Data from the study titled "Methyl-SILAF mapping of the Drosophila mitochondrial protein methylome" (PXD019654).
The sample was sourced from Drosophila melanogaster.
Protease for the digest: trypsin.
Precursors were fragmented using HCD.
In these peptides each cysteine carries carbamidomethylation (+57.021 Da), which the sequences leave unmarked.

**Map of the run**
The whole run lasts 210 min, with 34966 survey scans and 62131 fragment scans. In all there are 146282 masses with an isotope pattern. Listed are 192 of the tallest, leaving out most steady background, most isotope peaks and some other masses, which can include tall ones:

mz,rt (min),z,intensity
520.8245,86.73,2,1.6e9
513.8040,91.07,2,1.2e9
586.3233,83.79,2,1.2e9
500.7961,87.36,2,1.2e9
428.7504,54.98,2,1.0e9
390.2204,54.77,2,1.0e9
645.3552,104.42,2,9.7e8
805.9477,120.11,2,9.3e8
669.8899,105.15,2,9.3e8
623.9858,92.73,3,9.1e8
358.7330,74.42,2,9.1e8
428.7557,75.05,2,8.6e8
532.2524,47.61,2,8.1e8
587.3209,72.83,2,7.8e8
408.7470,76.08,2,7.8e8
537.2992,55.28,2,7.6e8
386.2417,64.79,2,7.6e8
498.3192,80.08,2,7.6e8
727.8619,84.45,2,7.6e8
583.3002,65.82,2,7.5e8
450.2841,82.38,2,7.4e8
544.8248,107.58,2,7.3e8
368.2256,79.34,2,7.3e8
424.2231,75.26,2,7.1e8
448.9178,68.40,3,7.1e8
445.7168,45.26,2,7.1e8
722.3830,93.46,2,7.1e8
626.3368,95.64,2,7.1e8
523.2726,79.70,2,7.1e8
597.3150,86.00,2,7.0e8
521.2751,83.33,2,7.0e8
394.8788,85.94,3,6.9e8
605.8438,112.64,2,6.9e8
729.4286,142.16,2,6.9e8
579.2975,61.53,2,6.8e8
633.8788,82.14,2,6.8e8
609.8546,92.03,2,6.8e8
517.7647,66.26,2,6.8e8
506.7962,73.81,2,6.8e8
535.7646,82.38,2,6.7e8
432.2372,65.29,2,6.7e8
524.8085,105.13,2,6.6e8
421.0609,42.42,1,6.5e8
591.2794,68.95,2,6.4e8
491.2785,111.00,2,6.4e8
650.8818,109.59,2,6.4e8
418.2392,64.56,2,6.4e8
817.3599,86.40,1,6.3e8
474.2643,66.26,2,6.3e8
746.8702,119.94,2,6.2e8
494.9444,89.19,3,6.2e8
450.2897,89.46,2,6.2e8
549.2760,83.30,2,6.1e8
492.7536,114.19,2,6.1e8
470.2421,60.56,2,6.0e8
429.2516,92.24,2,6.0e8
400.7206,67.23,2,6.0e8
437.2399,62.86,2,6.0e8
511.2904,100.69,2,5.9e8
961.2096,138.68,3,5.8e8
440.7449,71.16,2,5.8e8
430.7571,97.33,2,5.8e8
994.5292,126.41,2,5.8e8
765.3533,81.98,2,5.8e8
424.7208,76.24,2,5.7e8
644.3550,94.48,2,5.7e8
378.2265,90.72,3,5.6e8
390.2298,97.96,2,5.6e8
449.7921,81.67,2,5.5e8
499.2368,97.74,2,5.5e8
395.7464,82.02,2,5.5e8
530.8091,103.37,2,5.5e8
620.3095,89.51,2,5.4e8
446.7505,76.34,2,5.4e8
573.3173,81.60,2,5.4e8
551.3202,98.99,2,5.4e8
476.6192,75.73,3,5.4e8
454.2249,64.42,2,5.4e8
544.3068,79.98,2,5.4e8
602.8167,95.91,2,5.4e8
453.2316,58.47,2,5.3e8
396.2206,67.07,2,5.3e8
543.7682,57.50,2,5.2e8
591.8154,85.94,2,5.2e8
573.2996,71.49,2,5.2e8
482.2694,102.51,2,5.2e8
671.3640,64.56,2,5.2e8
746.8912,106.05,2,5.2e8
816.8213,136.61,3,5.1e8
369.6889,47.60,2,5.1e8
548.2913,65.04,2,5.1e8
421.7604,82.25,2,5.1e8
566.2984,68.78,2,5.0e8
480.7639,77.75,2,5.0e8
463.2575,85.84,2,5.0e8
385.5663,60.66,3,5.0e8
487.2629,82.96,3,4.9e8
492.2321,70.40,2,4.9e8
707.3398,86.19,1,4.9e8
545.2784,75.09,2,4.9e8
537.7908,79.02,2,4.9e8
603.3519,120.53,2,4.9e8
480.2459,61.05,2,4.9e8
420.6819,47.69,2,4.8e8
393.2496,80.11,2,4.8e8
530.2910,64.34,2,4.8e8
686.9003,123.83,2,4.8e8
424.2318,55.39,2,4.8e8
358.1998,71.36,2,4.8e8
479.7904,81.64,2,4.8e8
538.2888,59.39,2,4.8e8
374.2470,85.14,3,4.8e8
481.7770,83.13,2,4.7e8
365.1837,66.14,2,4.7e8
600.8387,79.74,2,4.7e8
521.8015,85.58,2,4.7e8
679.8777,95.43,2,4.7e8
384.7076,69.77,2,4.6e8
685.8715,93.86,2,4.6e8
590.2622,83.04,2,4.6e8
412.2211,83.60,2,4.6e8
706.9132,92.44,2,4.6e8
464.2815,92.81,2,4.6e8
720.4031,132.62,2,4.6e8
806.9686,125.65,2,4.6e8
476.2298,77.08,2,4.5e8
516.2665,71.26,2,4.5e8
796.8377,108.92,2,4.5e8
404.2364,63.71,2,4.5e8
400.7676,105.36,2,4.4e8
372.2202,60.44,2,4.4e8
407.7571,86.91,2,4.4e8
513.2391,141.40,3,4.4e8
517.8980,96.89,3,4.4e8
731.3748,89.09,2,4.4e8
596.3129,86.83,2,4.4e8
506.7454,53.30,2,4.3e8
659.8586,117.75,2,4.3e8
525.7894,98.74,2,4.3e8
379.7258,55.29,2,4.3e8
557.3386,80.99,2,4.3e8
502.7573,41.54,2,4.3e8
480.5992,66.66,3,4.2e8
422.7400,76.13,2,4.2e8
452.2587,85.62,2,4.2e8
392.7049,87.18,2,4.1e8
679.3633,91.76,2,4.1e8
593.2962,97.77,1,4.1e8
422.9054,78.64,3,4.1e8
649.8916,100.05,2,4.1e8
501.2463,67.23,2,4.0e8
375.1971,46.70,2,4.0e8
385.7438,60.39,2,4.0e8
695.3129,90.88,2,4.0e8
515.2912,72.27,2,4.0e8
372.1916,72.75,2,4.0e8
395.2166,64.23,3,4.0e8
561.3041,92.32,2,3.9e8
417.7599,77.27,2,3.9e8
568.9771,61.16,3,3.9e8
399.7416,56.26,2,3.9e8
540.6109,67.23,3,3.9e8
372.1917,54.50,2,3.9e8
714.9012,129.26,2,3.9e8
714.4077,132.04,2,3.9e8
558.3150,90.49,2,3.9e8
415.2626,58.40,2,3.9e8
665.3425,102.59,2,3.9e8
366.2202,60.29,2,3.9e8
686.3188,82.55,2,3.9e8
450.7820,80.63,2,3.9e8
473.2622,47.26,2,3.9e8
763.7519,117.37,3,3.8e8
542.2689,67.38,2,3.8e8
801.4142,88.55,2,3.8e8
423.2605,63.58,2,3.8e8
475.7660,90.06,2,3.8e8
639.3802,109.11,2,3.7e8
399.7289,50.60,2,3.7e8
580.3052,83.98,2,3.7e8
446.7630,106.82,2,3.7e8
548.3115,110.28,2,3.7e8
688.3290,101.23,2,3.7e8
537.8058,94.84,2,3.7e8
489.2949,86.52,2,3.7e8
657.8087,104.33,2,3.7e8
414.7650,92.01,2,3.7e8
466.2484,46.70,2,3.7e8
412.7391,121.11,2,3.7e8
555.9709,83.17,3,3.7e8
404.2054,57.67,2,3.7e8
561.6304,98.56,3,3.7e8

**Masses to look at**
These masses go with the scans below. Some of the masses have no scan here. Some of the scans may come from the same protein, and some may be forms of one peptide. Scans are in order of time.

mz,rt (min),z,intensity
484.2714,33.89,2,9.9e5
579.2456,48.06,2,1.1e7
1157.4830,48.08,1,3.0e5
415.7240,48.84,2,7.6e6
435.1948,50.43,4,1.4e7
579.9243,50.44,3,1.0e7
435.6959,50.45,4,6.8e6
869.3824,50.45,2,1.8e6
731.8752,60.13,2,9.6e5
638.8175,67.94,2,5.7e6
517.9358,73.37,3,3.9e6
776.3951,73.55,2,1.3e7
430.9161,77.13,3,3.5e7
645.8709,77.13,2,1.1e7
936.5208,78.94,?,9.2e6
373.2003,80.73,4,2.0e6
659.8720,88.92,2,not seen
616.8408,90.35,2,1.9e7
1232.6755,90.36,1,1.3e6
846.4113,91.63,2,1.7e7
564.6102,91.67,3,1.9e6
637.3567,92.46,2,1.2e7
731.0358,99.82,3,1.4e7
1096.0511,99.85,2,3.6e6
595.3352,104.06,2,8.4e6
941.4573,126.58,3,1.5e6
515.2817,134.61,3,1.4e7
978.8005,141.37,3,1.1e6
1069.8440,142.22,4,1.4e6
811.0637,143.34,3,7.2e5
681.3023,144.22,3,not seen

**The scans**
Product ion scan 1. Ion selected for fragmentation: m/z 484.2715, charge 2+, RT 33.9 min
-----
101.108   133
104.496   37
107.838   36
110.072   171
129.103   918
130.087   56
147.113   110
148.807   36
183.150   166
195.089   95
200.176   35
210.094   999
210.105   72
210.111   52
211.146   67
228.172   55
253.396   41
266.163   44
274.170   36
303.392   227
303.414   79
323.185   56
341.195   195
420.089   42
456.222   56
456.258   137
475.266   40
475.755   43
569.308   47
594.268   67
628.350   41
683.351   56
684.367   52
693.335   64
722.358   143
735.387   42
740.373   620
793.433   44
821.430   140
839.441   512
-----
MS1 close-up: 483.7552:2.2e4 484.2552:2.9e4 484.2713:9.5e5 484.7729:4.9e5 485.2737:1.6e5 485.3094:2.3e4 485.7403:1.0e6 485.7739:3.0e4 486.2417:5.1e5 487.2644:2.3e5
Peak assignments: 147.11 is y1; 341.20 is y3; 456.22 is y4; 569.31 is y5; 683.35 is y6; 740.37 is y7; 839.44 is y8; 228.17 is b2; 684.37 is b7; 821.43 is b8; 129.10 is y1-H2O; 130.09 is y1-NH3; 266.16 is y2-H2O; 323.19 is y3-H2O; 722.36 is y7-H2O; 211.15 is b2-NH3; 101.11 is a1; 200.18 is a2; 793.43 is a8; 475.27 is precursor-H2O++; 475.76 is precursor-NH3++; 195.09 is internal-GH; 110.07 is immonium H
Possible peptides:
1. KVGNLDGHK: 0.99

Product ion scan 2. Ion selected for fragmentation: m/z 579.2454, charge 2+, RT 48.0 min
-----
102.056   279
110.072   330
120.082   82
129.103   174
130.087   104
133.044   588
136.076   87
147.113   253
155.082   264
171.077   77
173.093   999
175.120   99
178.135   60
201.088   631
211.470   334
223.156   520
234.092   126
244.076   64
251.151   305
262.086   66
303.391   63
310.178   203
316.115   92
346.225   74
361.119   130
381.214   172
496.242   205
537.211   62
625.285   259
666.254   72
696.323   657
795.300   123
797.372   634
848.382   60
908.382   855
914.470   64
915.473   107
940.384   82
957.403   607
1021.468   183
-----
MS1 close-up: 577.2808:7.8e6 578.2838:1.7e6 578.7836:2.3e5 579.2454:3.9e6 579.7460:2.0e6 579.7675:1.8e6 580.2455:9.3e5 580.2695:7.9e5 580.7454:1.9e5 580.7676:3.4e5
Peak assignments: 147.11 is y1; 310.18 is y2; 381.21 is y3; 496.24 is y4; 625.29 is y5; 696.32 is y6; 797.37 is y7; 957.40 is y8; 201.09 is b2; 361.12 is b3; 129.10 is y1-H2O; 130.09 is y1-NH3; 940.38 is y8-NH3; 173.09 is a2; 234.09 is internal-CT-CO; 244.08 is internal-CT-H2O; 262.09 is internal-CT; 316.12 is internal-AED; 102.06 is immonium E; 133.04 is immonium C(cam); 136.08 is immonium Y
Possible peptides:
1. AECTAEDAYK: 0.99
Likely also present: HILEESCDR, 2+, precursor 579.77. Ions: 175.12 is y1; 251.15 is b2; 537.21 is y4; 666.25 is y5; 795.30 is y6; 908.38 is y7; 1021.47 is y8

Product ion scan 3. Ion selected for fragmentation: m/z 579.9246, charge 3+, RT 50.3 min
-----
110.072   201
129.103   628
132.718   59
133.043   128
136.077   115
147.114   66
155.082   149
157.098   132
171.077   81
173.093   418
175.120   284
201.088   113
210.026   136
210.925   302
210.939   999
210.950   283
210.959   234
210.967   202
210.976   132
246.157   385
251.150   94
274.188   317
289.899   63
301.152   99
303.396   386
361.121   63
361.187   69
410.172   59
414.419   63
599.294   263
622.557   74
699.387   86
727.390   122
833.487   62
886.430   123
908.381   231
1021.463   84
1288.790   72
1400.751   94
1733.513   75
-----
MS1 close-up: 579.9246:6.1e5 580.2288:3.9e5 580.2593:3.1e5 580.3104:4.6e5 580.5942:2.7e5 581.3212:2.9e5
Against scan 2, this peptide measures about 580.28 Da heavier. The peaks in common include scan 2's b2 and b3. Shifted by that mass: that scan's y1 to 727.39 (y6 here).
Peak assignments: 175.12 is y1; 246.16 is y2; 361.19 is y3; 599.29 is y5; 727.39 is y6; 201.09 is b2; 361.12 is b3; 173.09 is a2; 110.07 is immonium H; 133.04 is immonium C(cam); 136.08 is immonium Y
Possible peptides:
1. AECTAEDAYKHTDAR: 0.99

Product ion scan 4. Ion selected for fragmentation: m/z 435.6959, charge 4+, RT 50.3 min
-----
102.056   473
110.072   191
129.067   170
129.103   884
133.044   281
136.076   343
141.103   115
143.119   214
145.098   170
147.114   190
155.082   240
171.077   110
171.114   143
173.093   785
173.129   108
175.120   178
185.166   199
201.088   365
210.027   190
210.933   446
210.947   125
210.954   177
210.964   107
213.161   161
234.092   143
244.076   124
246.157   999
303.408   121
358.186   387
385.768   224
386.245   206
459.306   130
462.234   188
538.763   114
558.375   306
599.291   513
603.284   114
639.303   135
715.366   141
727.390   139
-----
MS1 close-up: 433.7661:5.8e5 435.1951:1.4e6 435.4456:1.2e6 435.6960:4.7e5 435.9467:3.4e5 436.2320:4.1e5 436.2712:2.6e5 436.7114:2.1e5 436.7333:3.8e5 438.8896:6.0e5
Peak assignments: 175.12 is y1; 246.16 is y2; 462.23 is y4; 599.29 is y5; 727.39 is y6; 538.76 is y9++; 603.28 is y10++; 201.09 is b2; 173.09 is a2; 102.06 is immonium E; 110.07 is immonium H; 133.04 is immonium C(cam); 136.08 is immonium Y
Possible peptides:
1. AECTAEDAYKHTDAR selected as M+2: 0.99

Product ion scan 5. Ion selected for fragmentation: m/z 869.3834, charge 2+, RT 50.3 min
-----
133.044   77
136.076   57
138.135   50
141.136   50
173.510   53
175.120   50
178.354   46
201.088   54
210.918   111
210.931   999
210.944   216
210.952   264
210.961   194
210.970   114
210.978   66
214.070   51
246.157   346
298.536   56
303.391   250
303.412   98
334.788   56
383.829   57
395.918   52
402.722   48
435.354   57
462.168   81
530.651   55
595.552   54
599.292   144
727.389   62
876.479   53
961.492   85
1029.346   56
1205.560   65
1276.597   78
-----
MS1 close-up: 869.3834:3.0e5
Same neutral mass as scan 3, at another charge and at about the same time. Shared peaks include that scan's b2, y1, y2, y5 and y6.
Peak assignments: 175.12 is y1; 246.16 is y2; 599.29 is y5; 727.39 is y6; 961.49 is y8; 1205.56 is y10; 1276.60 is y11; 201.09 is b2; 462.17 is b4; 133.04 is immonium C(cam); 136.08 is immonium Y
Possible peptides:
1. AECTAEDAYKHTDAR: 0.99

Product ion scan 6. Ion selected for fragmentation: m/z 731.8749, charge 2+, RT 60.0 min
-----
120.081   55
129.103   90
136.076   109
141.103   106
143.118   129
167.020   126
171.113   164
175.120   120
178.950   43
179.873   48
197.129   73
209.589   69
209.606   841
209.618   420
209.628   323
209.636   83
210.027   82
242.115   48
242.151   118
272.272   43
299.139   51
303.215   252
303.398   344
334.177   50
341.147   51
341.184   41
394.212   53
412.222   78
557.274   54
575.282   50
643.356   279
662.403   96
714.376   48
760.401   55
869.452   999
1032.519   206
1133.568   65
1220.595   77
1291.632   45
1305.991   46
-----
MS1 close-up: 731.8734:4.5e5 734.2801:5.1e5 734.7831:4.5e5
Peak assignments: 175.12 is y1; 303.22 is y2; 643.36 is y5; 869.45 is y7; 1032.52 is y8; 1133.57 is y9; 1220.60 is y10; 1291.63 is y11; 171.11 is b2; 242.15 is b3; 412.22 is b5-H2O; 575.28 is b6-H2O; 143.12 is a2; 341.15 is internal-PQD; 136.08 is immonium Y
Possible peptides:
1. GLASTYPEPQDKR selected as M+1: 0.99

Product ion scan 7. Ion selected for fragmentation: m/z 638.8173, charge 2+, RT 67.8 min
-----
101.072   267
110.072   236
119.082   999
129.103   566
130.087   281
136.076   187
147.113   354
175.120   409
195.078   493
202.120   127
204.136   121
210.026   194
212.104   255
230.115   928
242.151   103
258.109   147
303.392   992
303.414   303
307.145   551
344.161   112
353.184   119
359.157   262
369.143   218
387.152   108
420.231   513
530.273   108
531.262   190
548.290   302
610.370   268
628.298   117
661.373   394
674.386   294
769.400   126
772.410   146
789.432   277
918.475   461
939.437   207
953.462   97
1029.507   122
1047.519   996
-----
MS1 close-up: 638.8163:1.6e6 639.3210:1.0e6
Peak assignments: 147.11 is y1; 307.15 is y2; 420.23 is y3; 548.29 is y4; 661.37 is y5; 789.43 is y6; 918.48 is y7; 1047.52 is y8; 230.12 is b2; 359.16 is b3; 129.10 is y1-H2O; 130.09 is y1-NH3; 531.26 is y4-NH3; 772.41 is y6-NH3; 1029.51 is y8-H2O; 212.10 is b2-H2O; 953.46 is b8-NH3; 202.12 is a2; 242.15 is internal-QL; 258.11 is internal-QE; 369.14 is internal-QEE-H2O; 387.15 is internal-QEE; 101.07 is immonium Q
Possible peptides:
1. TQEEQLQLCK: 0.99

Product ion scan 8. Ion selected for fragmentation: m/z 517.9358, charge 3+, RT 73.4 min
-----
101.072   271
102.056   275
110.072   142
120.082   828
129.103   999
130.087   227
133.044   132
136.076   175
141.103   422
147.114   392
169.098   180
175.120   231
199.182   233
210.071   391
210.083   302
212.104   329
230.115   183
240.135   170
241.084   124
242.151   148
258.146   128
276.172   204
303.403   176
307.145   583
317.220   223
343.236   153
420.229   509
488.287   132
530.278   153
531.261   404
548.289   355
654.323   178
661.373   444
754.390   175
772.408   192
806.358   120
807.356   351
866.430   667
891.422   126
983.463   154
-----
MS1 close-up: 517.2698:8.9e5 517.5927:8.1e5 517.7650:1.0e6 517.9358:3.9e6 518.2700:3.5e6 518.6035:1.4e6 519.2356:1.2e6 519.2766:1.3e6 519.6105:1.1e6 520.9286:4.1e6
Compared with scan 7, the neutral mass is about 275.17 Da heavier. Shared peaks include that scan's y1, y2, y3, y4 and y5.
Peak assignments: 147.11 is y1; 307.15 is y2; 420.23 is y3; 548.29 is y4; 661.37 is y5; 276.17 is b2; 891.42 is b7; 129.10 is y1-H2O; 130.09 is y1-NH3; 530.28 is y4-H2O; 531.26 is y4-NH3; 772.41 is y6-NH3; 101.07 is immonium Q; 102.06 is immonium E; 120.08 is immonium F; 133.04 is immonium C(cam)
Possible peptides:
1. FKTQEEQLQLCK: 0.99

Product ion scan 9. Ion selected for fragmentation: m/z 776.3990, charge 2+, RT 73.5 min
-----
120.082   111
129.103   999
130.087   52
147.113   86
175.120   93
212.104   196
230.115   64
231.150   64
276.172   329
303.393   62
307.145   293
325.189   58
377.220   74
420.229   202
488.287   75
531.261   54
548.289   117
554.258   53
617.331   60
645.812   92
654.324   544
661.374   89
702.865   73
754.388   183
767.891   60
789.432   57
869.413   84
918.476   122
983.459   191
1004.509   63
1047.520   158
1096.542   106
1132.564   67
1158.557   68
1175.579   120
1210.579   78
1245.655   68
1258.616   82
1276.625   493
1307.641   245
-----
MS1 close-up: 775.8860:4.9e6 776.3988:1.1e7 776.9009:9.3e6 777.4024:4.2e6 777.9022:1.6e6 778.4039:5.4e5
The same neutral mass as scan 8, in a different charge state and at about the same time. Shared peaks include scan 8's b2, y1, y2, y3, y4 and y5.
Peak assignments: 147.11 is y1; 307.15 is y2; 420.23 is y3; 548.29 is y4; 661.37 is y5; 789.43 is y6; 918.48 is y7; 1047.52 is y8; 1175.58 is y9; 1276.63 is y10; 702.87 is y11++; 276.17 is b2; 377.22 is b3; 1004.51 is b8; 1132.56 is b9; 1245.66 is b10; 129.10 is y1-H2O; 130.09 is y1-NH3; 531.26 is y4-NH3; 1158.56 is y9-NH3; 1258.62 is y10-H2O; 767.89 is precursor-NH3++; 212.10 is internal-TQ-H2O; 230.12 is internal-TQ; 120.08 is immonium F
Possible peptides:
1. FKTQEEQLQLCK: 0.99

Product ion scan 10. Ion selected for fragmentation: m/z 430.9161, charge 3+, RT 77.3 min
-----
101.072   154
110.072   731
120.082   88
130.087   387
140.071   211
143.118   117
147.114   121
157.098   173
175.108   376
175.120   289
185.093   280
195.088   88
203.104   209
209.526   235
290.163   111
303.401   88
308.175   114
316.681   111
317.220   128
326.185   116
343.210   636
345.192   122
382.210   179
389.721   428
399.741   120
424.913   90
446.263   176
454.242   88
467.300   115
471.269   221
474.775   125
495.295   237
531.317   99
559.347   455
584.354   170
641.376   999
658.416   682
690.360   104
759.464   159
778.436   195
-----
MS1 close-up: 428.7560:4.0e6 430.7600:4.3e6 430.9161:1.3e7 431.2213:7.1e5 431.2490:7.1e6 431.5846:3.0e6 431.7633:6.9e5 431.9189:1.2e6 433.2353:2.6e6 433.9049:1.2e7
Peak assignments: 175.12 is y1; 343.21 is y3; 471.27 is y4; 584.35 is y5; 641.38 is y6; 778.44 is y7; 389.72 is y7++; 446.26 is y8++; 531.32 is y10++; 326.19 is y3-NH3; 454.24 is y4-NH3; 382.21 is b4-H2O; 495.30 is b5-H2O; 316.68 is b6-H2O++; 690.36 is b7-NH3; 345.19 is b7-H2O++; 101.07 is a1; 424.91 is precursor-H2O+++; 195.09 is internal-HG; 308.18 is internal-GIH; 110.07 is immonium H
Possible peptides:
1. QTLGIHGLQPAR: 0.99

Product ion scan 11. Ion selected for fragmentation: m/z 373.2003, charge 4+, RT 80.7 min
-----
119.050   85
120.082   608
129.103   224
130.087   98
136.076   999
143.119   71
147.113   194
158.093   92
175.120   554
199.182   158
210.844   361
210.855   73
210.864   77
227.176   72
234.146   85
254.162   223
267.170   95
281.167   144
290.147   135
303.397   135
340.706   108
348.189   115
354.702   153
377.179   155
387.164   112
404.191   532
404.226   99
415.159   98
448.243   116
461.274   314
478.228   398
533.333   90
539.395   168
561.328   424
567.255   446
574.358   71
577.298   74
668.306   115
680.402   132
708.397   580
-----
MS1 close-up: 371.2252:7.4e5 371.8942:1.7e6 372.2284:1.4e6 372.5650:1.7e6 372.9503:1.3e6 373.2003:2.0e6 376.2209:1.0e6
Peak assignments: 175.12 is y1; 290.15 is y2; 404.19 is y3; 567.26 is y4; 668.31 is y5; 254.16 is b2; 448.24 is b4; 561.33 is b5; 281.17 is b5++; 708.40 is b6; 354.70 is b6++; 158.09 is y1-NH3; 387.16 is y3-NH3; 533.33 is a5; 680.40 is a6; 120.08 is immonium F; 136.08 is immonium Y
Possible peptides:
1. RPHGLFITYNDR selected as M+1: 0.99

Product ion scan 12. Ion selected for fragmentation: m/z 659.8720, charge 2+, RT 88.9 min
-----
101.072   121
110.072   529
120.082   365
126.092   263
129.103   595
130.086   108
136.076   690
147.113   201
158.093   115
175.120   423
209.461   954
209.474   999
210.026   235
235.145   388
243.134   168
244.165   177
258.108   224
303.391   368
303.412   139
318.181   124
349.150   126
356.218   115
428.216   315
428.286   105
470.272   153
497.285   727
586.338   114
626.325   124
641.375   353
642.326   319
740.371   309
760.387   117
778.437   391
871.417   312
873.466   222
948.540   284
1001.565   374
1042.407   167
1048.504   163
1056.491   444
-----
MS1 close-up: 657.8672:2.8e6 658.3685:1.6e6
Relative to scan 10, the neutral mass is about 28.00 Da heavier. The peaks in common include scan 10's y1, y6 and y7.
Peak assignments: 175.12 is y1; 641.38 is y6; 778.44 is y7; 948.54 is y9; 258.11 is b2; 428.22 is b4; 158.09 is y1-NH3; 101.07 is immonium Q; 110.07 is immonium H
Possible peptides:
1. [Formyl]-QTLGIHGLQPAR: 0.85

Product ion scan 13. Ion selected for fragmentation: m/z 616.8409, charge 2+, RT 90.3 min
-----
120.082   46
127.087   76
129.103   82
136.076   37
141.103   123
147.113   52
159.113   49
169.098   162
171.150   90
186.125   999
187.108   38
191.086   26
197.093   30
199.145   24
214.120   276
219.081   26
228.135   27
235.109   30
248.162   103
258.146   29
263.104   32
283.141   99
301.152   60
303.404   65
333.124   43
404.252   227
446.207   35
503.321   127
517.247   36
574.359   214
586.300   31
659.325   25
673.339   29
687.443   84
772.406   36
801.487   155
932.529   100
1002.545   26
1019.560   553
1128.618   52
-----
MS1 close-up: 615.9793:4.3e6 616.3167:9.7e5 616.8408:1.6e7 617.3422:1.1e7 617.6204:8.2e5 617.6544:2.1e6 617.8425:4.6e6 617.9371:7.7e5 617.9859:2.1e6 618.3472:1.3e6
Peak assignments: 147.11 is y1; 248.16 is y2; 404.25 is y4; 503.32 is y5; 574.36 is y6; 687.44 is y7; 801.49 is y8; 932.53 is y9; 1019.56 is y10; 214.12 is b2; 301.15 is b3; 659.33 is b6; 129.10 is y1-H2O; 197.09 is b2-NH3; 283.14 is b3-H2O; 186.13 is a2; 159.11 is internal-VS-CO; 169.10 is internal-VS-H2O; 187.11 is internal-VS; 191.09 is internal-SM-CO; 219.08 is internal-SM; 228.14 is internal-NI; 258.15 is internal-GVT; 333.12 is internal-SMN; 446.21 is internal-SMNI
Possible peptides:
1. NVSMNIAVGVTK: 0.99

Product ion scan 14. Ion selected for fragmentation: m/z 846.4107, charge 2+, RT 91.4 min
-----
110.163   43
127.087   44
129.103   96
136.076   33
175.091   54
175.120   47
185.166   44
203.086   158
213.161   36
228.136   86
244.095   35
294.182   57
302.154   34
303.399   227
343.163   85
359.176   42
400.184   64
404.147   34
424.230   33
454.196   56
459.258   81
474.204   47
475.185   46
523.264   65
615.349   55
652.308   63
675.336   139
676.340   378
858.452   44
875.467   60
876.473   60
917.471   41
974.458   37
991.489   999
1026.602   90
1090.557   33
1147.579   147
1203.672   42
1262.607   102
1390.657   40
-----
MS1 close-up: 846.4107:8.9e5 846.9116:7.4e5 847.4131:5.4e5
Peak assignments: 175.12 is y1; 523.26 is y4; 652.31 is y5; 991.49 is y8; 1090.56 is y9; 1147.58 is y10; 1262.61 is y11; 1390.66 is y12; 203.09 is b2; 302.15 is b3; 974.46 is y8-NH3; 175.09 is a2; 228.14 is internal-VQ; 244.10 is internal-QD; 343.16 is internal-VQD; 359.18 is internal-MVQ; 400.18 is internal-VQDG; 474.20 is internal-MVQD; 136.08 is immonium Y
Possible peptides:
1. AMVQDGVPIEEAYNR: 0.99

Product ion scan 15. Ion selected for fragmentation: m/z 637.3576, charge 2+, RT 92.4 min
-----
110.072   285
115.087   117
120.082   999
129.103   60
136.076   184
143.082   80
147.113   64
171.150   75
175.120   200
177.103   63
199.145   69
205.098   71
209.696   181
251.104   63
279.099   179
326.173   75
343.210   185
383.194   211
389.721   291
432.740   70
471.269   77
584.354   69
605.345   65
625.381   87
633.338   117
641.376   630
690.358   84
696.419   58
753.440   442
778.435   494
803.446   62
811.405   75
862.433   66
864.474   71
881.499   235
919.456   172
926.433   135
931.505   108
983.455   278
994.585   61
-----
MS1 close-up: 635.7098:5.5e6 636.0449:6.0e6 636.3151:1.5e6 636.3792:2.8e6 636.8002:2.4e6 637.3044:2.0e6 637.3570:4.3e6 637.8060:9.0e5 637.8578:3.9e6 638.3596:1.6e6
Relative to scan 10, the neutral mass is about 17.03 Da lighter. Shared peaks include scan 10's y1, y3, y4, y5, y6, y7 and y7++.
Peak assignments: 175.12 is y1; 343.21 is y3; 471.27 is y4; 584.35 is y5; 641.38 is y6; 778.44 is y7; 389.72 is y7++; 326.17 is b3; 383.19 is b4; 633.34 is b6; 690.36 is b7; 803.45 is b8; 931.51 is b9; 605.35 is a6; 110.07 is immonium H
Possible peptides:
1. [Gln->pyro-Glu]-QTLGIHGLQPAR: 0.99

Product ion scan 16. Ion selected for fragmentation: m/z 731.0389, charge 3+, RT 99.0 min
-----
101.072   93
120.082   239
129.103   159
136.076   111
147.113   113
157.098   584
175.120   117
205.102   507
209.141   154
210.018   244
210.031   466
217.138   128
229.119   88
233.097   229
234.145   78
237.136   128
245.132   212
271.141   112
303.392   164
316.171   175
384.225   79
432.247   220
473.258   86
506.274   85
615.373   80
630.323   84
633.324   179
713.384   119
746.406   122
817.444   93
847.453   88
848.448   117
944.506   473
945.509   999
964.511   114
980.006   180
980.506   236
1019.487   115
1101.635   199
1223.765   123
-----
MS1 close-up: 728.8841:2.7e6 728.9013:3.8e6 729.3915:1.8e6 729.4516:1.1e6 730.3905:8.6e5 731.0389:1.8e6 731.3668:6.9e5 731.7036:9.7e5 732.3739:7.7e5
Peak assignments: 147.11 is y1; 234.15 is y2; 432.25 is y4; 633.32 is y6; 746.41 is y7; 817.44 is y8; 964.51 is y9; 980.01 is y18++; 233.10 is b2; 129.10 is y1-H2O; 205.10 is a2; 120.08 is immonium F; 980.51 is y18++ M+1
Possible peptides:
1. TMADNNERPVVFALSNPTSK: 0.90

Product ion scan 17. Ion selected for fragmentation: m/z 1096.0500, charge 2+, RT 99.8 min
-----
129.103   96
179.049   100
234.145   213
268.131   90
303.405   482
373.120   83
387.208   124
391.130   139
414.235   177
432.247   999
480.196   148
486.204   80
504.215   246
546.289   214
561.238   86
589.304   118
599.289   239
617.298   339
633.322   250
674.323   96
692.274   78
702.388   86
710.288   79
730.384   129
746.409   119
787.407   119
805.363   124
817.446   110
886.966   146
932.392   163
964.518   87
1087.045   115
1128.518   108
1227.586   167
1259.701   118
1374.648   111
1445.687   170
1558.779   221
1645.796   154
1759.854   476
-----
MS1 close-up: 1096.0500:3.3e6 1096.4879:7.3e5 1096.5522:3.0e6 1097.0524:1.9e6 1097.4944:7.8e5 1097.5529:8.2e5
The same neutral mass as scan 16, at another charge. Shared peaks include scan 16's y2, y4, y6, y7, y8 and y9.
Peak assignments: 234.15 is y2; 432.25 is y4; 546.29 is y5; 633.32 is y6; 746.41 is y7; 817.45 is y8; 964.52 is y9; 1259.70 is y12; 886.97 is y16++; 932.39 is b8; 1128.52 is b10; 1227.59 is b11; 1374.65 is b12; 1445.69 is b13; 1558.78 is b14; 1645.80 is b15; 1759.85 is b16; 129.10 is y1-H2O; 414.24 is y4-H2O; 1087.05 is precursor-H2O++
Possible peptides:
1. TMADNNERPVVFALSNPTSK: 0.99

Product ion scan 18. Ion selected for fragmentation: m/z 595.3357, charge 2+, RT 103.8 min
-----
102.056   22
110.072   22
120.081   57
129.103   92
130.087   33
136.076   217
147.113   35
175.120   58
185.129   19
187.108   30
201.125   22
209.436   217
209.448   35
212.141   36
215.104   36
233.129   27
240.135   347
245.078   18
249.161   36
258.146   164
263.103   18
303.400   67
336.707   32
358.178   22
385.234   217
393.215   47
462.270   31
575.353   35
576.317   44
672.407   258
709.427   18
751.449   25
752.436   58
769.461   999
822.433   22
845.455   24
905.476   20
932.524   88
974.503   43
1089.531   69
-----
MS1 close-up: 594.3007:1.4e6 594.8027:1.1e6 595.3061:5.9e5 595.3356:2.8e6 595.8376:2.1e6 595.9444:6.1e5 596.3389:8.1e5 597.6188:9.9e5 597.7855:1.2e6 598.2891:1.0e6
Peak assignments: 175.12 is y1; 462.27 is y4; 575.35 is y5; 672.41 is y6; 336.71 is y6++; 769.46 is y7; 385.23 is y7++; 932.52 is y8; 258.15 is b3; 751.45 is y7-H2O; 752.44 is y7-NH3; 240.14 is b3-H2O; 201.13 is internal-SL; 358.18 is internal-YPP; 136.08 is immonium Y
Possible peptides:
1. GSLYPPLSSIR: 0.99

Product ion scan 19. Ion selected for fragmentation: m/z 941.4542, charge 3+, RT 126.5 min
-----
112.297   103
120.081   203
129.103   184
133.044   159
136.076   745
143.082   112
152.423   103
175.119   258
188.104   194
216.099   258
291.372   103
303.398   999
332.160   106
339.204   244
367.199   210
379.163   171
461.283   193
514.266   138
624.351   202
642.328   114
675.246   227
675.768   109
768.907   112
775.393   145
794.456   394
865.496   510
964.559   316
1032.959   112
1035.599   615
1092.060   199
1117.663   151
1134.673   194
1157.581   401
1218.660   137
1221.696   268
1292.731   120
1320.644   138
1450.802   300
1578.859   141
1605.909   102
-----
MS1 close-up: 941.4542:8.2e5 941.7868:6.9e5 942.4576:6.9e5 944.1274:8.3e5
Peak assignments: 175.12 is y1; 461.28 is y4; 624.35 is y5; 794.46 is y7; 865.50 is y8; 964.56 is y9; 1035.60 is y10; 1134.67 is y11; 1221.70 is y12; 1292.73 is y13; 1450.80 is y15; 1578.86 is y16; 1092.06 is y21++; 216.10 is b2; 379.16 is b3; 188.10 is a2; 120.08 is immonium F; 133.04 is immonium C(cam); 136.08 is immonium Y
Possible peptides:
1. NTYCTFNDDIQGTASVAVAGLYASKR: 0.99

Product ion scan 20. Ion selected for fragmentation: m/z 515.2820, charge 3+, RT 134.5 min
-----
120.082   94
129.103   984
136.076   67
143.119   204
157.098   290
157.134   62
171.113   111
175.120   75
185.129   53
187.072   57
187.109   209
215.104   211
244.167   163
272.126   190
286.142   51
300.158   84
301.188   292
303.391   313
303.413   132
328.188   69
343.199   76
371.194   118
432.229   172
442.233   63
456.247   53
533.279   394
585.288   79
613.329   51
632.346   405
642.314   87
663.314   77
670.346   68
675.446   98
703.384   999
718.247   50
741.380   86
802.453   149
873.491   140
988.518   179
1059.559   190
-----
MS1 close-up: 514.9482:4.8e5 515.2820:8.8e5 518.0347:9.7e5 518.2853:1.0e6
Peak assignments: 175.12 is y1; 300.16 is b5++; 670.35 is b6; 741.38 is b7; 371.19 is b7++; 456.25 is y4-H2O; 585.29 is y5-NH3
Possible peptides:
1. IQDKNAALSQELGR selected as M+1: 0.55

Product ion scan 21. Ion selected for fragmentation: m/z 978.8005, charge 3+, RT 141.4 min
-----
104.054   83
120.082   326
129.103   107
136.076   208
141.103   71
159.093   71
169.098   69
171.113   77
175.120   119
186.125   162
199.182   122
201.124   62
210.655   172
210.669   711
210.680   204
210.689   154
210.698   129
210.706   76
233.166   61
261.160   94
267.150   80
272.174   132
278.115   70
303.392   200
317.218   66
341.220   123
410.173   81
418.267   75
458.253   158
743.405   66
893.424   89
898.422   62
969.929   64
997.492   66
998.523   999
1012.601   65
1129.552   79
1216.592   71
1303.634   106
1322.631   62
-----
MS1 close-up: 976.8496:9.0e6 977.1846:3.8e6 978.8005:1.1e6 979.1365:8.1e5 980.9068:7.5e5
Peak assignments: 175.12 is y1; 272.17 is y2; 458.25 is y3; 743.41 is y5; 998.52 is y8; 1129.55 is y9; 1216.59 is y10; 1303.63 is y11; 141.10 is internal-PA-CO; 169.10 is internal-PA; 278.12 is internal-YN; 104.05 is immonium M; 120.08 is immonium F; 136.08 is immonium Y; 159.09 is immonium W
Possible peptides:
1. W[Oxidation]LENQLYNFNYESSMPASWVWPR selected as M+1: 0.80

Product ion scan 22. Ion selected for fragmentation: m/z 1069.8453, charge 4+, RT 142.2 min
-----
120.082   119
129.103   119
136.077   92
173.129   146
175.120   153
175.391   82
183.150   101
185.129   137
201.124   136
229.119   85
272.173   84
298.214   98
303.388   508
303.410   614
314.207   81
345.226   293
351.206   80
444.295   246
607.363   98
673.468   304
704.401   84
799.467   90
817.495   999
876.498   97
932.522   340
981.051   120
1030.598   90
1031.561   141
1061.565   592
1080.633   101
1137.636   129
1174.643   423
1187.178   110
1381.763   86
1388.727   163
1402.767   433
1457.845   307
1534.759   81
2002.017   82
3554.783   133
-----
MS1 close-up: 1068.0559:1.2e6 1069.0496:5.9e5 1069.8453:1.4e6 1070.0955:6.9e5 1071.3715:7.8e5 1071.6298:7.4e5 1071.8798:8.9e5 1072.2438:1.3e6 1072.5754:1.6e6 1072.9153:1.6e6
Peak assignments: 175.12 is y1; 345.23 is y3; 444.30 is y4; 607.36 is y5; 932.52 is y8; 1061.57 is y9; 1174.64 is y10; 1402.77 is y12; 185.13 is b2; 298.21 is b3; 817.50 is b8; 981.05 is b18++; 1030.60 is b19++; 1137.64 is b21++; 1187.18 is b22++; 799.47 is b8-H2O; 201.12 is internal-ID-CO; 229.12 is internal-ID; 136.08 is immonium Y
Possible peptides:
1. LALYTALAGIKPHQCLPIVVDVGTNNIDLLEDPLYVGLR selected as M+2: 0.85

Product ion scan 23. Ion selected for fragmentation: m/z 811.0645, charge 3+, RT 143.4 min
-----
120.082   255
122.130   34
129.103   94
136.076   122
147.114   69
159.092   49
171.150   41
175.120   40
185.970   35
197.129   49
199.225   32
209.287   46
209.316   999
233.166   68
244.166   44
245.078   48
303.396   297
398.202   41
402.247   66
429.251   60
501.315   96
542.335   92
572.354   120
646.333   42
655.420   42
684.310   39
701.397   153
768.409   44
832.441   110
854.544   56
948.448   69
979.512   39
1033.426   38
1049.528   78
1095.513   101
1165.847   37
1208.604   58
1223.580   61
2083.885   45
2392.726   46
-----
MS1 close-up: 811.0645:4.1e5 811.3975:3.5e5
Peak assignments: 175.12 is y1; 402.25 is y3; 501.32 is y4; 572.35 is y5; 701.40 is y6; 832.44 is y7; 979.51 is y8; 1223.58 is y10; 948.45 is b8; 1095.51 is b9; 1208.60 is b10; 171.15 is a2; 120.08 is immonium F; 136.08 is immonium Y
Possible peptides:
1. VVGREYDEFIDEFMEAVVQR: 0.99

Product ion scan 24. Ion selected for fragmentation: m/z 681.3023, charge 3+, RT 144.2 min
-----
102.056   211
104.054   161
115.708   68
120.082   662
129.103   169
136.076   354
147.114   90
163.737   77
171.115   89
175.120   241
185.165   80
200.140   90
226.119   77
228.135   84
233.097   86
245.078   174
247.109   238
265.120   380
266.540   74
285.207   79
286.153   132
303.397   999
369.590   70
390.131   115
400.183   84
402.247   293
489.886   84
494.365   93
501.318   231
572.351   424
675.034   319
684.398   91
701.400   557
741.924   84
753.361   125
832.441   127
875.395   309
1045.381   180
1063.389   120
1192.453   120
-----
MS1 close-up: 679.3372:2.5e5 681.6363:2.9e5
Compared with scan 23, the neutral mass is about 389.29 Da lighter. Shared peaks include scan 23's y1, y3, y4, y5, y6 and y7.
Peak assignments: 175.12 is y1; 402.25 is y3; 501.32 is y4; 572.35 is y5; 701.40 is y6; 832.44 is y7; 753.36 is y12++; 875.40 is y14++; 1063.39 is b8; 286.15 is y2-NH3; 390.13 is b3-H2O; 1045.38 is b8-H2O; 1192.45 is b9-H2O; 102.06 is a1; 265.12 is a2; 171.12 is internal-AV; 200.14 is internal-VQ-CO; 228.14 is internal-VQ; 245.08 is internal-DE; 104.05 is immonium M; 120.08 is immonium F; 136.08 is immonium Y
Possible peptides:
1. EYDEFIDEFMEAVVQR, carrying a sodium ion in place of a proton (+21.982 Da) at an undetermined site: 0.90

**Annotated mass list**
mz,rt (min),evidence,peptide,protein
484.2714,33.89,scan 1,KVGNLDGHK,Men-b
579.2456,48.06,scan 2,AECTAEDAYK,Men-b
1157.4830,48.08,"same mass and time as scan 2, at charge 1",AECTAEDAYK,Men-b
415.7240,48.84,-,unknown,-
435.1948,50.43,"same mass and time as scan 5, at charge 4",AECTAEDAYKHTDAR,Men-b
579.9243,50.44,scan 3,AECTAEDAYKHTDAR,Men-b
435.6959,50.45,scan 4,AECTAEDAYKHTDAR selected as M+2,Men-b
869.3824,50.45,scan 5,AECTAEDAYKHTDAR,Men-b
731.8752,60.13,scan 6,GLASTYPEPQDKR selected as M+1,Men-b
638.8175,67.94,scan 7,TQEEQLQLCK,Men-b
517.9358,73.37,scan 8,FKTQEEQLQLCK,Men-b
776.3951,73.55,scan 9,FKTQEEQLQLCK,Men-b
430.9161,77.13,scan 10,QTLGIHGLQPAR,Men-b
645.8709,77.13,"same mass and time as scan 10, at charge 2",QTLGIHGLQPAR,Men-b
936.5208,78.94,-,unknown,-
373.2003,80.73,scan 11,RPHGLFITYNDR selected as M+1,Men-b
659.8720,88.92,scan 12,[Formyl]-QTLGIHGLQPAR,Men-b
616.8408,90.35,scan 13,NVSMNIAVGVTK,Men-b
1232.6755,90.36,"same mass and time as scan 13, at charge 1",NVSMNIAVGVTK,Men-b
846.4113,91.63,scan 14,AMVQDGVPIEEAYNR,Men-b
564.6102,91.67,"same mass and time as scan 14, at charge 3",AMVQDGVPIEEAYNR,Men-b
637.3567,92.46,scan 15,[Gln->pyro-Glu]-QTLGIHGLQPAR,Men-b
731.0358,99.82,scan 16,TMADNNERPVVFALSNPTSK,Men-b
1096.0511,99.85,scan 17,TMADNNERPVVFALSNPTSK,Men-b
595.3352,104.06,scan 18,GSLYPPLSSIR,Men-b
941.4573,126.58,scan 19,NTYCTFNDDIQGTASVAVAGLYASKR,Men-b
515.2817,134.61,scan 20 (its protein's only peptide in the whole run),IQDKNAALSQELGR selected as M+1 (uncertain),"kst, if the peptide is right (rests on one peptide)"
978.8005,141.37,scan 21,W[Oxidation]LENQLYNFNYESSMPASWVWPR selected as M+1 (uncertain),"Men-b, if the peptide is right"
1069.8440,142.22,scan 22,LALYTALAGIKPHQCLPIVVDVGTNNIDLLEDPLYVGLR selected as M+2,Men-b
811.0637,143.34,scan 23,VVGREYDEFIDEFMEAVVQR,Men-b
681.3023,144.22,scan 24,EYDEFIDEFMEAVVQR with a sodium ion in place of a proton (+21.982 Da) (unlocalised),Men-b

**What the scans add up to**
- Scans 1, 2, 3, 4, 5, 6, 7, 8, 9, 10, 11, 12, 13, 14, 15, 16, 17, 18, 19, 22, 23 and 24: 16 peptides of Malic enzyme (Men-b, E1JIZ4). These scans cover residues 74-97, 157-168, 212-250, 254-273, 299-324, 354-368, 383-391, 433-467, 536-558 and 564-576 of its 624 residues. Scan 21 may belong here too.